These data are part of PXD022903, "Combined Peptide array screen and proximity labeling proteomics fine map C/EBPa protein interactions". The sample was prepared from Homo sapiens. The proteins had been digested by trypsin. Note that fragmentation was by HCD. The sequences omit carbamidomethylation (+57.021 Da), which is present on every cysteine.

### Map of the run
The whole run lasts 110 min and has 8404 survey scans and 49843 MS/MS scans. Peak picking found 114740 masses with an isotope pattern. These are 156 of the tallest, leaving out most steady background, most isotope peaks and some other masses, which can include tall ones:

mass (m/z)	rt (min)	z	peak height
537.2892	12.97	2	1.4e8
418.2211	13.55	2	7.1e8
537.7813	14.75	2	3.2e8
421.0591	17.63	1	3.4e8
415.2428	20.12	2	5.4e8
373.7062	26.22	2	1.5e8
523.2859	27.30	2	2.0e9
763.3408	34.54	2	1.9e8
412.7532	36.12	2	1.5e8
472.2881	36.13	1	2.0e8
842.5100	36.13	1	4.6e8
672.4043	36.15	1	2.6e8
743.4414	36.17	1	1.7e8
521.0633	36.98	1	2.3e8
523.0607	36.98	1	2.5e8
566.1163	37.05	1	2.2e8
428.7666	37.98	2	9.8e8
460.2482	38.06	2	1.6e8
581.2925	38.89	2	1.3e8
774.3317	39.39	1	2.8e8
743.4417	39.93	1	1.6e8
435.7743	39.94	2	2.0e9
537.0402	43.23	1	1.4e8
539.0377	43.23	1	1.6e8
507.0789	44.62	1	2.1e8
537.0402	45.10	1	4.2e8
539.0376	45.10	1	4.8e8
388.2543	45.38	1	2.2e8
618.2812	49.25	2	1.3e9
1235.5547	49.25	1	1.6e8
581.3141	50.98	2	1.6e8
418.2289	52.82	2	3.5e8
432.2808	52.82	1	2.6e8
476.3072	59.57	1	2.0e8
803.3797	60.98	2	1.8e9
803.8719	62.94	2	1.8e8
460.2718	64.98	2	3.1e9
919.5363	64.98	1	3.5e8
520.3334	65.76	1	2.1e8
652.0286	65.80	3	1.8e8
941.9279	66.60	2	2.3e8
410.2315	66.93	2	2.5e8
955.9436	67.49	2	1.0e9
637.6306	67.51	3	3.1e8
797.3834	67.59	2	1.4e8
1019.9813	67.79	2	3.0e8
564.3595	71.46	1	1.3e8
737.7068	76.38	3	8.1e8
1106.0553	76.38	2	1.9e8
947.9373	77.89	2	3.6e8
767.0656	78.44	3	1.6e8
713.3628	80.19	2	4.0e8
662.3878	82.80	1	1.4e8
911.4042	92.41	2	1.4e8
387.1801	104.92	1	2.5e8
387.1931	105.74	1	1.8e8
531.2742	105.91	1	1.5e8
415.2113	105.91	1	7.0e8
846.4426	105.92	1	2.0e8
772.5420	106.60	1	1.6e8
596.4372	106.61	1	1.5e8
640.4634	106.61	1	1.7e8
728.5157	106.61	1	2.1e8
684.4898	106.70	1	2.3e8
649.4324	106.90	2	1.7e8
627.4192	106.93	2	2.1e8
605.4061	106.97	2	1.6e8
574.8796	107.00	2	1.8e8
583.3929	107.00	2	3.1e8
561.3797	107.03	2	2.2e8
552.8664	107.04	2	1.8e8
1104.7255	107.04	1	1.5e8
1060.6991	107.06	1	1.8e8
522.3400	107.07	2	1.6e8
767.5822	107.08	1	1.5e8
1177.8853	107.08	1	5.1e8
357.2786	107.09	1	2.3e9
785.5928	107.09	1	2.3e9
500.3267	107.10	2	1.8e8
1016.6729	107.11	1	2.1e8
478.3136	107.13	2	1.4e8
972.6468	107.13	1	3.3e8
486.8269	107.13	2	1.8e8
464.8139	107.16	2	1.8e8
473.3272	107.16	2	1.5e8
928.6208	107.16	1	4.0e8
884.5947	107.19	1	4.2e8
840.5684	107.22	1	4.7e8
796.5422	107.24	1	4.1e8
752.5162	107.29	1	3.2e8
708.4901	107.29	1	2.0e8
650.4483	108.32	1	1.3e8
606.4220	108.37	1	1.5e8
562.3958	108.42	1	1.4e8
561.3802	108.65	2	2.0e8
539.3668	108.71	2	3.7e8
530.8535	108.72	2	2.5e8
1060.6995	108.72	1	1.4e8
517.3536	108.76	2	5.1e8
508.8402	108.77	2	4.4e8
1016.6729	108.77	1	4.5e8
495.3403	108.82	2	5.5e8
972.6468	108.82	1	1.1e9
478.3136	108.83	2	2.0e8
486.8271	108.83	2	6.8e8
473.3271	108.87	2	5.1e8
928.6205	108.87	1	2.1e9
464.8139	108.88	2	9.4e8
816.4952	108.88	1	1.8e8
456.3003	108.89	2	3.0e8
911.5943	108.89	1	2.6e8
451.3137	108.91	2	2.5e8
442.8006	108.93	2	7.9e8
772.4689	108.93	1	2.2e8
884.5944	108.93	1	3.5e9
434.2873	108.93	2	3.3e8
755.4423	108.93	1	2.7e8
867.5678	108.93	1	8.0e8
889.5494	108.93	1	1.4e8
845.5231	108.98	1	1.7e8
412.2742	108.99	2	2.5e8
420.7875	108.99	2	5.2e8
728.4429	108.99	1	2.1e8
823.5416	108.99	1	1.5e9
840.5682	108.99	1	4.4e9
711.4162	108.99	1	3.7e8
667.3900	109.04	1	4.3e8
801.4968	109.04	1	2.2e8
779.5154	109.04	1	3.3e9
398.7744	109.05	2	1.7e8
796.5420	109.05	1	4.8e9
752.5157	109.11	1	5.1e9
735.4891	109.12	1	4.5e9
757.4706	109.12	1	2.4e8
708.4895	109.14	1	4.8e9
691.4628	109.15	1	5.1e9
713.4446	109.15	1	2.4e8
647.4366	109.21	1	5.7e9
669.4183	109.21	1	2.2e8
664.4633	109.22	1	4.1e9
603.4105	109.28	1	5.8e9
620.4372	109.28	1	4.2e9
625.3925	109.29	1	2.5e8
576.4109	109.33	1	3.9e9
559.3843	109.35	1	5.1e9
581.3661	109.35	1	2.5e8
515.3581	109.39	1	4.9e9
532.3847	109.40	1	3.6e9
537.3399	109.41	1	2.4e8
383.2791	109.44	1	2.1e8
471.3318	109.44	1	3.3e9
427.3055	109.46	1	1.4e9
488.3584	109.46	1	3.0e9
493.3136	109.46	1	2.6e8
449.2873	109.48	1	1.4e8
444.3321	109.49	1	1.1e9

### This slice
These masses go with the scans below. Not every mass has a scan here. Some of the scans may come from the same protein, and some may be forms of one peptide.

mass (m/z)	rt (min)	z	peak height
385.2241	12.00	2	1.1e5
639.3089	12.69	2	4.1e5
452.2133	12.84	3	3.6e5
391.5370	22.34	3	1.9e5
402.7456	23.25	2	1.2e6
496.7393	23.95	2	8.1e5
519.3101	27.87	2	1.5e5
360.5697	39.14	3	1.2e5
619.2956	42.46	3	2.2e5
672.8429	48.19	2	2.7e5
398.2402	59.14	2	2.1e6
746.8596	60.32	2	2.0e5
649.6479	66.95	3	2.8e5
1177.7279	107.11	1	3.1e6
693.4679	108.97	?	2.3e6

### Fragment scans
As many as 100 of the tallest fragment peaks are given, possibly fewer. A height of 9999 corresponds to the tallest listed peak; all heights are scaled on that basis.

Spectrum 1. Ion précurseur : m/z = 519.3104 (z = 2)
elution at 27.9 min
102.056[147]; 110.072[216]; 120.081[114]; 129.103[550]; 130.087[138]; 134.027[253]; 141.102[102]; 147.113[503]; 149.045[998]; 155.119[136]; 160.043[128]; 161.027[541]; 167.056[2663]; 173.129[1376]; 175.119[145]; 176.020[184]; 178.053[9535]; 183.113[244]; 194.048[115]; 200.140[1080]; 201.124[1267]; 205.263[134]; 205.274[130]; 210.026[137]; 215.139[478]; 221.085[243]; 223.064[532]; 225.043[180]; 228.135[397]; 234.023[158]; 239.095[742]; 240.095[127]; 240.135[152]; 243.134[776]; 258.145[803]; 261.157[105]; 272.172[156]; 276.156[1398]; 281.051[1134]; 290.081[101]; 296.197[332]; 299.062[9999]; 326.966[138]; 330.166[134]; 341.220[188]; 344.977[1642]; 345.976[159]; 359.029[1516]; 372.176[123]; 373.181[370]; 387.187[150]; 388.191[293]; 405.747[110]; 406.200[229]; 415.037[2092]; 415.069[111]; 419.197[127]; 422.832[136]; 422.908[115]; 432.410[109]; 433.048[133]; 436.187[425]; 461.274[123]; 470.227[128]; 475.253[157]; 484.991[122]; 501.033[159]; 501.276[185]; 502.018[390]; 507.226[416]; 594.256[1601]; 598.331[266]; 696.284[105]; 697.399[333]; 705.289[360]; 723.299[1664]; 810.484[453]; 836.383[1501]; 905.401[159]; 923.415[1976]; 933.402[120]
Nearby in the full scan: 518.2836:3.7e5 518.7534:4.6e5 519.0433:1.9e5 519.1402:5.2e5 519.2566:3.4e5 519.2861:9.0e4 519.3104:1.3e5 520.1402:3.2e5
Assigned peaks:
y1	147.113
y2	261.157
y4	461.274
y5	598.331
y6	697.399
y7	810.484
y7++	405.747
b2	228.135
b3	341.220
y1-H2O	129.103
y1-NH3	130.087
a2	200.140
immonium H	110.072
Proposed sequence: NILVHSLNK [strong, 90%]
Protein: Protein strawberry notch homolog 1 (SBNO1, A3KN83)
Another precursor seems to contribute: ISIESACEK (2+), giving b2 201.124, y2 276.156, y3 436.187, y4 507.226, y5 594.256, y6 723.299, y7 836.383, y8 923.415

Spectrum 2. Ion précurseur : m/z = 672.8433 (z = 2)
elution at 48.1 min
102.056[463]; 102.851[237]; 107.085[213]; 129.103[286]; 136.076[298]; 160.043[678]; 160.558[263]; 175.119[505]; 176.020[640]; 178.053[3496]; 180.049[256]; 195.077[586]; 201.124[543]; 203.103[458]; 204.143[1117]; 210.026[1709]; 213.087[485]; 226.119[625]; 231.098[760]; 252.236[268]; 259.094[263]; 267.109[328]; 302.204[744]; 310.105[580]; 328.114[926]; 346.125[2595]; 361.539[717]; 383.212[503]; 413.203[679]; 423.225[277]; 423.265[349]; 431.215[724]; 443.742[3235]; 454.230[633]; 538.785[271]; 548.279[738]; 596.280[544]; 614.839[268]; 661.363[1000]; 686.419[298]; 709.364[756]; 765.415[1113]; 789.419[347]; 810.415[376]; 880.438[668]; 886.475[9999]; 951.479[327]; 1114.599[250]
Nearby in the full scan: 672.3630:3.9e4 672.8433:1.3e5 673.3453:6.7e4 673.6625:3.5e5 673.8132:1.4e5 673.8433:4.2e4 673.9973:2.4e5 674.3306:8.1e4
Assigned peaks:
y1	175.119
y5	548.279
y6	661.363
y7	789.419
y8	886.475
y8++	443.742
b2	231.098
b3	346.125
b2-H2O	213.087
b3-H2O	328.114
a1	102.056
a2	203.103
internal LS	201.124
internal PQ	226.119
internal DIPQ	454.230
Proposed sequence: ETDIPQLSQASR [very strong, 99%]
Protein: Homeobox and leucine zipper protein Homez (HOMEZ, Q8IX15)

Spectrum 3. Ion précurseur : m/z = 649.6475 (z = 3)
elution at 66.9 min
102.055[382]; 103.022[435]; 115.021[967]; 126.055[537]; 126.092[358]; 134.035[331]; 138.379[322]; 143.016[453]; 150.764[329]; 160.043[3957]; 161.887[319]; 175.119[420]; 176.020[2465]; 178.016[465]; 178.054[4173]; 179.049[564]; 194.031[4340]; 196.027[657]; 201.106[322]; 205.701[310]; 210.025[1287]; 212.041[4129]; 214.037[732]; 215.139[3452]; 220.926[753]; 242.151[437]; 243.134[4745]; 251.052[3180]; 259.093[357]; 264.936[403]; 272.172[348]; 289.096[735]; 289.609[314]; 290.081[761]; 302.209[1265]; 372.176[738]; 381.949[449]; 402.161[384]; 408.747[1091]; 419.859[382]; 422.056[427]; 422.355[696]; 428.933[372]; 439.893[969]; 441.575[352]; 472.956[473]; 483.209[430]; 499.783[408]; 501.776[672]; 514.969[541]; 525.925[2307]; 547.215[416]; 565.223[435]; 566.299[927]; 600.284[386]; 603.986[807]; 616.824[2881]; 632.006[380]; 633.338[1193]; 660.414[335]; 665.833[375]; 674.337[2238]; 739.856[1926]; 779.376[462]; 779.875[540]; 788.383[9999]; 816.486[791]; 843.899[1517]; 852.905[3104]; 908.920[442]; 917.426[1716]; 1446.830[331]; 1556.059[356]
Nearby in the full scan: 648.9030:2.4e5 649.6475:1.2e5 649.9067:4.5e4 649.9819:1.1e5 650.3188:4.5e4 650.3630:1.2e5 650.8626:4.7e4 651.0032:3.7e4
Assigned peaks:
y1	175.119
y2	272.172
y6	816.486
y6++	408.747
y8++	501.776
y9++	566.299
y10++	616.824
y11++	674.337
y12++	739.856
y13++	788.383
y13+++	525.925
y14++	852.905
y15++	917.426
b2	243.134
b3	372.176
y13-H2O++	779.376
y13-NH3++	779.875
y14-H2O++	843.899
y15-NH3++	908.920
a2	215.139
internal LQ	242.151
internal EE	259.093
immonium E	102.055
Proposed sequence: LEEPMDTEADLQFRPR [very strong, 99%]
Protein: 26S proteasome non-ATPase regulatory subunit 3 (PSMD3, O43242)

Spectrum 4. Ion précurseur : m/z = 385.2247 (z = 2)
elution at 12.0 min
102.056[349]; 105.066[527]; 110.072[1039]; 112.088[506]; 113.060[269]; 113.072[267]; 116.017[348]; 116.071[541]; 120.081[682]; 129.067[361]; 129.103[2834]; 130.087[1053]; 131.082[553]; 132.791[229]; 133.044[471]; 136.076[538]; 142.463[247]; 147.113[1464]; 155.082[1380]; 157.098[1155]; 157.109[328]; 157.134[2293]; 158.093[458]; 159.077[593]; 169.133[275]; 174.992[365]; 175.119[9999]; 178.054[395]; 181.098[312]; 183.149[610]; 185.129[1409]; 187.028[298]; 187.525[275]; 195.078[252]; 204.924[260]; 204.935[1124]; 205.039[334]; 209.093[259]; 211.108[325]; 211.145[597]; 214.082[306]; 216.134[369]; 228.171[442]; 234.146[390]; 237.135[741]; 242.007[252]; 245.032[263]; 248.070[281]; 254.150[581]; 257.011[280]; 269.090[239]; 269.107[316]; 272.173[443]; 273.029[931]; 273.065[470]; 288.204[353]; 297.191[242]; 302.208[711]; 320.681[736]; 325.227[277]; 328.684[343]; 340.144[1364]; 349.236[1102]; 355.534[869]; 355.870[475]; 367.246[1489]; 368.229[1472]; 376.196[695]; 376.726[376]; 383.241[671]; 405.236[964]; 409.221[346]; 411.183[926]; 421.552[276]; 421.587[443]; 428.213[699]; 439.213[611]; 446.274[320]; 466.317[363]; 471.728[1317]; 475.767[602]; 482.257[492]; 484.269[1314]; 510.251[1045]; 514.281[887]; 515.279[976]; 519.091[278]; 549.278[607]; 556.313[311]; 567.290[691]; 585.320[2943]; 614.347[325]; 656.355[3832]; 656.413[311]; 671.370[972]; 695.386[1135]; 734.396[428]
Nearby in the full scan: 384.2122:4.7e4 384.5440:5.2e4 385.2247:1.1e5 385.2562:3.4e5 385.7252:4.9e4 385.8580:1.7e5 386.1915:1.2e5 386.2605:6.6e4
Assigned peaks:
y1	147.113
y3	383.241
y4	514.281
y5	585.320
y6	656.355
y6++	328.684
b2	185.129
y1-H2O	129.103
y1-NH3	130.087
a2	157.134
a3	228.171
internal AMH	340.144
internal AAMH	411.183
internal AMHV	439.213
immonium H	110.072
Proposed sequence: IAAMHVK [strong, 95%]
Protein: Poly(A) polymerase alpha (PAPOLA, P51003)

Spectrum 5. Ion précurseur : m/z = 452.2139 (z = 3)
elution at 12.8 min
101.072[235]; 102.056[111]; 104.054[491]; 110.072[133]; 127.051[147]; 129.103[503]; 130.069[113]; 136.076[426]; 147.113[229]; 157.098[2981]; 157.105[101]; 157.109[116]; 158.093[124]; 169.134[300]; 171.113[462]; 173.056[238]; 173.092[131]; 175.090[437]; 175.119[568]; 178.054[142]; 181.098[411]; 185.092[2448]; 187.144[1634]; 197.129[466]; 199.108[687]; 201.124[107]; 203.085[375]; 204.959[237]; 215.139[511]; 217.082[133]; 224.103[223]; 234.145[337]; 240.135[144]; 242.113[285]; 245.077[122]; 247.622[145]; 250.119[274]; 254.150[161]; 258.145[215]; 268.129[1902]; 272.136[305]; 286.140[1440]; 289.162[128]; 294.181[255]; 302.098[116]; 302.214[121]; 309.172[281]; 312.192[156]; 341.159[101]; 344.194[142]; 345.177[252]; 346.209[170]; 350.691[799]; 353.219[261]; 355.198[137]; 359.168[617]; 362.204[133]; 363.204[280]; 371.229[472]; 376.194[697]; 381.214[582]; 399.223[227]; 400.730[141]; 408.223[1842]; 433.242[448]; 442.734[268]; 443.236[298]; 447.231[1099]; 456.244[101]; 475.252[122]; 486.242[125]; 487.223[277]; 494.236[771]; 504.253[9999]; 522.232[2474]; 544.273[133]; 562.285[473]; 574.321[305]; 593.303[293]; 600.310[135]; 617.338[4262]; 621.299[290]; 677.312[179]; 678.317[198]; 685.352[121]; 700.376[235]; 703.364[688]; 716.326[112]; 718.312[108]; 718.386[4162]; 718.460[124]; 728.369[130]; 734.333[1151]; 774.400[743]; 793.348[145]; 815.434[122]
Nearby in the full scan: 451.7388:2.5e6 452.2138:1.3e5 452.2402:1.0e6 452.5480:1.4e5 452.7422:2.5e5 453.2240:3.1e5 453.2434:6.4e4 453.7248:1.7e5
Assigned peaks: no assignments
Proposed sequence: unknown
Seems to contain ions of: SPTLGASNR (2+), giving y1 175.119, b2 185.092, b3 286.140, y2 289.162, y3 376.194, b4 399.223, y4 447.231, b5 456.244, y5 504.253, y6 617.338, y7 718.386, y8 815.434

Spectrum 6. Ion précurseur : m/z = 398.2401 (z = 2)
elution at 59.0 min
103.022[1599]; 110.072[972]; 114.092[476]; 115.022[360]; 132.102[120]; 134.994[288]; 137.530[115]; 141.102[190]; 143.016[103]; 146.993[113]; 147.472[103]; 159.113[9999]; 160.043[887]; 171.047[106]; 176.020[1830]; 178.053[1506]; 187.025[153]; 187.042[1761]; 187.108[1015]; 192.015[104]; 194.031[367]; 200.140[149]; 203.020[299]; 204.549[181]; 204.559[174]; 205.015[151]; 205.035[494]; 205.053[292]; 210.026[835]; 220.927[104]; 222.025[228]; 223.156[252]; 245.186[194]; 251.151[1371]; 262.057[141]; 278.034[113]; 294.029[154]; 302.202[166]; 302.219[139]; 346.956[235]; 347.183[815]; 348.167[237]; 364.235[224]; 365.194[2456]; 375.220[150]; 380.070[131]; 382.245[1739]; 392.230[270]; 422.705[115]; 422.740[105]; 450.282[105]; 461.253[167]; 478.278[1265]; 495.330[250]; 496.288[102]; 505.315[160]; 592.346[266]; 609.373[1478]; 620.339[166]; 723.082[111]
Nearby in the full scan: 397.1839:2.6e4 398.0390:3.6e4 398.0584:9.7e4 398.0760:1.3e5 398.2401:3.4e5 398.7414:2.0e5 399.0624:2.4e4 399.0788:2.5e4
Assigned peaks:
y2	187.108
b4	496.288
b5	609.373
b4-H2O	478.278
b5-NH3	592.346
Proposed sequence: IEPRLPA [moderate, 70%]; else other [very weak, 30%]
Protein: Ras-specific guanine nucleotide-releasing factor 2 (RASGRF2, O14827), if the peptide is right

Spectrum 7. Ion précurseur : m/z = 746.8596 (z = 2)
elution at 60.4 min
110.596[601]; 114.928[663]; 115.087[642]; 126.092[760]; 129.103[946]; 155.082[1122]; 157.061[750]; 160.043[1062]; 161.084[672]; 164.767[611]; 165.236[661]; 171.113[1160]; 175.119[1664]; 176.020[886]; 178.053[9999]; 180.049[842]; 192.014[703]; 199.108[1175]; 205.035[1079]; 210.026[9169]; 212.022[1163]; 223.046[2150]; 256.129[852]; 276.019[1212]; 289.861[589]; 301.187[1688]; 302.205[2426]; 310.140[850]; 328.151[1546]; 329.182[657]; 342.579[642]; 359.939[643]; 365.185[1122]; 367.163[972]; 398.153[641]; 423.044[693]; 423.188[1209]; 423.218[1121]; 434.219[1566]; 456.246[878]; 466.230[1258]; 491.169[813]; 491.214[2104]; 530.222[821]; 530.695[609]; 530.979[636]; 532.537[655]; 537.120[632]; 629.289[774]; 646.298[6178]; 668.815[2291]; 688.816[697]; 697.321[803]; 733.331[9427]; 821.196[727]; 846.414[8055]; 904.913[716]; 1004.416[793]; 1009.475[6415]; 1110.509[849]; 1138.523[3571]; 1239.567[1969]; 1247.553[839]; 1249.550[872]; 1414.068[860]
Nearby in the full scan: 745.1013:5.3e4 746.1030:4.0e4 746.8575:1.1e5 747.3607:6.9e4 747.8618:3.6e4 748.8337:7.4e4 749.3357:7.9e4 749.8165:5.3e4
Assigned peaks:
y1	175.119
y3	434.219
y5	646.298
y6	733.331
y7	846.414
y8	1009.475
y9	1138.523
y10	1239.567
y11++	668.815
y12++	697.321
y12-NH3++	688.816
b5-H2O	466.230
b6-H2O	629.289
a2	129.103
internal GP	155.082
internal PT-CO	171.113
internal PT	199.108
internal GPT	256.129
internal PTE-H2O	310.140
internal PTE	328.151
internal PTEY	491.214
Proposed sequence: VGPTEYLSPDMQR [very strong, 99%]
Protein: Homeobox and leucine zipper protein Homez (HOMEZ, Q8IX15)

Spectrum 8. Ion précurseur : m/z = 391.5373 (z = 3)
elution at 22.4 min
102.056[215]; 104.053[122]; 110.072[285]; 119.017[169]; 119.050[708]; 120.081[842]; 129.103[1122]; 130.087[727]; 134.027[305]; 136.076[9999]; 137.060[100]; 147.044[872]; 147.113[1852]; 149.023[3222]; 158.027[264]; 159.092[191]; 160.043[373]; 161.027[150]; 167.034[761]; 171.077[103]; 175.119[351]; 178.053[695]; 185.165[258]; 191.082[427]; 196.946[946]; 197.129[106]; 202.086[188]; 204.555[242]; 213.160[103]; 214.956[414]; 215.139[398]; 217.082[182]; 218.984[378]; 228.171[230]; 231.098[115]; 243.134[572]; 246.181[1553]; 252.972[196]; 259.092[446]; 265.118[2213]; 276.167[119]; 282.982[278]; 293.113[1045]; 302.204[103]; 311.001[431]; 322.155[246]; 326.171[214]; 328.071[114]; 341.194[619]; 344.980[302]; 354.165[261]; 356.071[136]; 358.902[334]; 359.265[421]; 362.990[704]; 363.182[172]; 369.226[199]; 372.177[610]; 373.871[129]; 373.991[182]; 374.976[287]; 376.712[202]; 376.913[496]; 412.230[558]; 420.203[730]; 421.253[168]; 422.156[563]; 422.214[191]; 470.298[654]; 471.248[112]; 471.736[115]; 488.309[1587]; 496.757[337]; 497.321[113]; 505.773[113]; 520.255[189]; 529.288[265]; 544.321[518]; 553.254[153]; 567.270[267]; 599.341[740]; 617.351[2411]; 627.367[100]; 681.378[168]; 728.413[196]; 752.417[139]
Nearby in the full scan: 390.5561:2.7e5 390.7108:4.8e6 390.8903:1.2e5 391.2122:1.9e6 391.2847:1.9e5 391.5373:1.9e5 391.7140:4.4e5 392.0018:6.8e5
Assigned peaks:
y1	175.119
y4	544.321
y5	681.378
y5++	341.194
y6	752.417
y6++	376.712
y7++	412.230
y8-NH3++	496.757
a2	322.155
immonium H	110.072
immonium Y	136.076
immonium W	159.092
Proposed sequence: YWAAHQQLR [very strong, 99%]
Protein: Homeobox and leucine zipper protein Homez (HOMEZ, Q8IX15)

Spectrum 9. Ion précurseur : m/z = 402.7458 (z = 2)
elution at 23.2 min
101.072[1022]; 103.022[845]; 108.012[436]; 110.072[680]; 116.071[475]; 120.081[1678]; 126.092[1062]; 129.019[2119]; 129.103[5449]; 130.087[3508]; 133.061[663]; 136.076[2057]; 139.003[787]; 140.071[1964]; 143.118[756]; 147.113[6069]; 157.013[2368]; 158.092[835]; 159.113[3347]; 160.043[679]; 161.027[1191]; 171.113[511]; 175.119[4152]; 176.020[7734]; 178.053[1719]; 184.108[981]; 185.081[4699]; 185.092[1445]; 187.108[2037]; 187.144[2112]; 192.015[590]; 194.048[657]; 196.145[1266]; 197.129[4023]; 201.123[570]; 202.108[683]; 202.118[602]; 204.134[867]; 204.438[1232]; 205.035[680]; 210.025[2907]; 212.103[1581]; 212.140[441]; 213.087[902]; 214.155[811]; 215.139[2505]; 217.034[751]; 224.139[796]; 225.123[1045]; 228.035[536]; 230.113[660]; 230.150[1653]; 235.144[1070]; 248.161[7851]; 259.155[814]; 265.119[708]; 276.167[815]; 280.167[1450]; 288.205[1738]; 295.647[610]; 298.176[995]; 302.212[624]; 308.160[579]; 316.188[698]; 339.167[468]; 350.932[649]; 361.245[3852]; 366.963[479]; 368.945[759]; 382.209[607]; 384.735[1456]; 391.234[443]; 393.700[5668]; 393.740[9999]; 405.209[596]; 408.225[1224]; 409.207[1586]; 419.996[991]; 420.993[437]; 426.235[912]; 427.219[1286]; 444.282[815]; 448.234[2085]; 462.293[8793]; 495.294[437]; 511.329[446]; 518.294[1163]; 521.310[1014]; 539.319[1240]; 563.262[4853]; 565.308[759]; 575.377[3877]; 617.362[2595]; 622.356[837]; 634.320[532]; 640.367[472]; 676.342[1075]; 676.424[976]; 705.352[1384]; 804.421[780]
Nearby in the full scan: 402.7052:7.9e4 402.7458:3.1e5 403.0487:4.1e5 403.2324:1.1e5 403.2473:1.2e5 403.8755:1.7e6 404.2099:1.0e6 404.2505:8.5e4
Assigned peaks:
y1	147.113
y2	248.161
y3	361.245
y4	462.293
y5	575.377
y6	676.424
b2	230.113
y1-H2O	129.103
y1-NH3	130.087
y2-H2O	230.150
y4-H2O	444.282
b2-H2O	212.103
b2-NH3	213.087
b4-H2O	426.235
b4-NH3	427.219
b5-H2O	539.319
b6-H2O	640.367
a1	101.072
a2	202.118
prec-H2O++	393.740
internal TIT-H2O	298.176
internal TIT	316.188
Proposed sequence: QTITLTK [very strong, 99%]
Protein: Protein strawberry notch homolog 1 (SBNO1, A3KN83)

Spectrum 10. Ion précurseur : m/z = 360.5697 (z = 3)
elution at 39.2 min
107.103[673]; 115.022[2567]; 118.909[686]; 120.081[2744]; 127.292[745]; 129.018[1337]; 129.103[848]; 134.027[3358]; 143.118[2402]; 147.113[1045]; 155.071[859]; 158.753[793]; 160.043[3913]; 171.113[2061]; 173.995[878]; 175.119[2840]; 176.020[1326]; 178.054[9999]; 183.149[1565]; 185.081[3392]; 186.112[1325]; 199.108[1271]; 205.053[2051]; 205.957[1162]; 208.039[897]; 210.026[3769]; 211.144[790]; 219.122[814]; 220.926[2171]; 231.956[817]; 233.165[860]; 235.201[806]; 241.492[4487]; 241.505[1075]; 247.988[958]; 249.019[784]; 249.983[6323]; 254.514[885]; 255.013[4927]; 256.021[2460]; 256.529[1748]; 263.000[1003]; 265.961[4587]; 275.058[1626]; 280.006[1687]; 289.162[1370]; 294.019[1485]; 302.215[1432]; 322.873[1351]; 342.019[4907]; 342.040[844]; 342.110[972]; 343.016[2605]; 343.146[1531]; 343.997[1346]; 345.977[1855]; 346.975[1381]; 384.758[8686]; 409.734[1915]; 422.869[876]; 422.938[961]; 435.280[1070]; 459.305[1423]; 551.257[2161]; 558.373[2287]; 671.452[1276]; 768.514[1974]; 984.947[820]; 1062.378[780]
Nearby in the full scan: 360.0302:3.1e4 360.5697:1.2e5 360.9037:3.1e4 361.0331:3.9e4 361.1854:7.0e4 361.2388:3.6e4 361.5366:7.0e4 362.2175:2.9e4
Assigned peaks:
y1	175.119
y4	459.305
y5	558.373
y6	671.452
y7	768.514
y7++	384.758
y8++	435.280
y9+++	322.873
b2	211.144
a2	183.149
Proposed sequence: IPTPIVGVKR [very strong, 99%]
Protein: Poly(A) polymerase alpha (PAPOLA, P51003)

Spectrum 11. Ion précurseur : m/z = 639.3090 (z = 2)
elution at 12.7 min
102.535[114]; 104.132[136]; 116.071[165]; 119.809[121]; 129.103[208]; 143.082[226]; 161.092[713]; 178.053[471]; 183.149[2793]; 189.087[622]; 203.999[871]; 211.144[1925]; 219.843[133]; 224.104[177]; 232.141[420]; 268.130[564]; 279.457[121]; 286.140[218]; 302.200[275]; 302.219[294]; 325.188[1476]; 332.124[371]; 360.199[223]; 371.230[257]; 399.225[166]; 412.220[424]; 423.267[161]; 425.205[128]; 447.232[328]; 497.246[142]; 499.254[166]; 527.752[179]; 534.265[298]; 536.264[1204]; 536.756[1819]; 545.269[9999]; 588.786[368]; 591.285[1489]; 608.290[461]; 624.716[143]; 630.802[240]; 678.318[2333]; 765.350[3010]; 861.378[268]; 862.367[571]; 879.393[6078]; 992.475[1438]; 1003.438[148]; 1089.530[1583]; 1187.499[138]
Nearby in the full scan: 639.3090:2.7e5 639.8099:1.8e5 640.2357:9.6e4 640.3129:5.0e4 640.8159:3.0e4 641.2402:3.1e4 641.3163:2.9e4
Assigned peaks:
y2	232.141
y3	360.199
y4	447.232
y5	534.265
y6	591.285
y7	678.318
y8	765.350
y9	879.393
y10	992.475
y11	1089.530
y11++	545.269
y12++	588.786
b2	189.087
b3	286.140
b4	399.225
y9-H2O	861.378
y9-NH3	862.367
y11-H2O++	536.264
y11-NH3++	536.756
b3-H2O	268.130
a2	161.092
a4	371.230
prec-NH3++	630.802
internal PL-CO	183.149
internal PL	211.144
internal PLN	325.188
internal SPLN	412.220
internal PLNSS	499.254
Proposed sequence: TSPLNSSGSSQGR [very strong, 99%]
Protein: Poly(A) polymerase alpha (PAPOLA, P51003)

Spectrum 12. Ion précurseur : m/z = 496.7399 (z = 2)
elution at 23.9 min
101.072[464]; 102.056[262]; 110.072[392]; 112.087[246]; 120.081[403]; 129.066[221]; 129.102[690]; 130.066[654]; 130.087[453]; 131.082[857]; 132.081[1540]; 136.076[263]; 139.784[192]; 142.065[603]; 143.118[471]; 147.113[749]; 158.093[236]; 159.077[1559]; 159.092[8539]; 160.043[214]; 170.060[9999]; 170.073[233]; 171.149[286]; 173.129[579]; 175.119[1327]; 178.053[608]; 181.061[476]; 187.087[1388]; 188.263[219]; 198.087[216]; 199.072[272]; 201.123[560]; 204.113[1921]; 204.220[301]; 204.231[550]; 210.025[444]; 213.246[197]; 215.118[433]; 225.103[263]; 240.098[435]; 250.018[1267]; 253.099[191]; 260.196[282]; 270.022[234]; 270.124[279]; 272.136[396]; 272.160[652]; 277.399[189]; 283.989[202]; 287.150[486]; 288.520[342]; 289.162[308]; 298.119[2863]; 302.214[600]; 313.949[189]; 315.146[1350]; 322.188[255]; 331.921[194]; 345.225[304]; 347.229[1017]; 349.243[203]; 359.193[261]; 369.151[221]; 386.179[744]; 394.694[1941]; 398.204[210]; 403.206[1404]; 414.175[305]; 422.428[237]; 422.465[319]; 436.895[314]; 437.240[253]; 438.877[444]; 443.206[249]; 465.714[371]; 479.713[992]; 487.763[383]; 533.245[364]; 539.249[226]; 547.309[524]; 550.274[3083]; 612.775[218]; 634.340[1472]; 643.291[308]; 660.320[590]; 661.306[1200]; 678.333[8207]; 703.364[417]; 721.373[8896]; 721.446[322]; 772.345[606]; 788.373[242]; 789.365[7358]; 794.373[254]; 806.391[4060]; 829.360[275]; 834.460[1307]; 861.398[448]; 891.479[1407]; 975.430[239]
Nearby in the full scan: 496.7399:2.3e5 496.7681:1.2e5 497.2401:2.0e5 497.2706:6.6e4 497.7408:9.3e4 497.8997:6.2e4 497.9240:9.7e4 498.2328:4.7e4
Assigned peaks:
y1	175.119
y2	289.162
y3	403.206
y4	550.274
y5	678.333
y6	806.391
b2	315.146
b3	443.206
y1-NH3	158.093
y2-NH3	272.136
y3-NH3	386.179
y4-NH3	533.245
y5-NH3	661.306
y6-NH3	789.365
b2-NH3	298.119
a2	287.150
immonium Q	101.072
immonium R-NH3	112.087
immonium F	120.081
immonium W	159.092
Proposed sequence: WQQFNNR [very strong, 99%]
Protein: Survival of motor neuron-related-splicing factor 30 (SMNDC1, O75940)

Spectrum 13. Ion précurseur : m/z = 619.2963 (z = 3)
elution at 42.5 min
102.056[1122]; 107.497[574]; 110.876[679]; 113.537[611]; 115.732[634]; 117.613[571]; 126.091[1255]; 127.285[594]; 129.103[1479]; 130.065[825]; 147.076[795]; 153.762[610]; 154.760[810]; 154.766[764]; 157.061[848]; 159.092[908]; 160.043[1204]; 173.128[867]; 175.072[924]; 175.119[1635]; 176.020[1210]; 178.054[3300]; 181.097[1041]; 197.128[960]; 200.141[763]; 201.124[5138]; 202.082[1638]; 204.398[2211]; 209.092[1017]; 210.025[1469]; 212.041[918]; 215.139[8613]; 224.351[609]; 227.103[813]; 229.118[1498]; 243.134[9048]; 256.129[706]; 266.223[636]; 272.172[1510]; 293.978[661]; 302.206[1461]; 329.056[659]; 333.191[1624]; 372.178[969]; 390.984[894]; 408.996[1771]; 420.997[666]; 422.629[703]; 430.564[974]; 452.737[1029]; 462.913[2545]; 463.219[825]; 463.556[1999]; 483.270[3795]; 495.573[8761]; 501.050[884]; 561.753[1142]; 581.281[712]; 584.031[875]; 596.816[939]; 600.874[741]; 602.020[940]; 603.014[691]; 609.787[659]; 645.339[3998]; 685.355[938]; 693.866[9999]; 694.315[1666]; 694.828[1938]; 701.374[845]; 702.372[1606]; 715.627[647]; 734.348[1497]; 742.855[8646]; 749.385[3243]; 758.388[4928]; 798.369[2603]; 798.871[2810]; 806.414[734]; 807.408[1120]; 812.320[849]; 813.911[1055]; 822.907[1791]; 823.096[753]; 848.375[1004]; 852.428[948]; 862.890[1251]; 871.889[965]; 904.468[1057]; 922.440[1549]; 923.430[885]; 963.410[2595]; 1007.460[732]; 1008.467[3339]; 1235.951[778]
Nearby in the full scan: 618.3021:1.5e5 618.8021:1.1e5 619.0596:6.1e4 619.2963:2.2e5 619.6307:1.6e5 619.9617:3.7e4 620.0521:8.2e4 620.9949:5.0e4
Assigned peaks: no assignments
Proposed sequence: no peptide assigned

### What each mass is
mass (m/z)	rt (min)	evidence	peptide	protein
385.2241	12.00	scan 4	IAAMHVK	PAPOLA
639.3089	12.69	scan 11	TSPLNSSGSSQGR	PAPOLA
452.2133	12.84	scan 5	not assigned	-
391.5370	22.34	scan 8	YWAAHQQLR	HOMEZ
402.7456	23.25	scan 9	QTITLTK	SBNO1
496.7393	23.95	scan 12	WQQFNNR	SMNDC1
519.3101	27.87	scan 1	NILVHSLNK	SBNO1
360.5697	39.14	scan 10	IPTPIVGVKR	PAPOLA
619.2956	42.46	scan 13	not assigned	-
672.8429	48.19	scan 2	ETDIPQLSQASR	HOMEZ
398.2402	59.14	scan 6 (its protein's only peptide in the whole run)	IEPRLPA (uncertain)	RASGRF2, if the peptide is right (rests on one peptide)
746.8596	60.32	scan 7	VGPTEYLSPDMQR	HOMEZ
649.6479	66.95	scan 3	LEEPMDTEADLQFRPR	PSMD3
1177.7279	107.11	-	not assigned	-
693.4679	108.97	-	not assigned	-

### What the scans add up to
- Scans 1 and 9: 2 peptides of Protein strawberry notch homolog 1 (SBNO1, A3KN83). These scans cover residues 116-122 and 370-378 of its 1393 residues.
- Scans 2, 7 and 8: 3 peptides of Homeobox and leucine zipper protein Homez (HOMEZ, Q8IX15). These scans cover residues 344-356 and 469-489 of its 550 residues.
- Scans 4, 10 and 11: 3 peptides of Poly(A) polymerase alpha (PAPOLA, P51003). These scans cover residues 483-489, 544-556 and 642-651 of its 745 residues.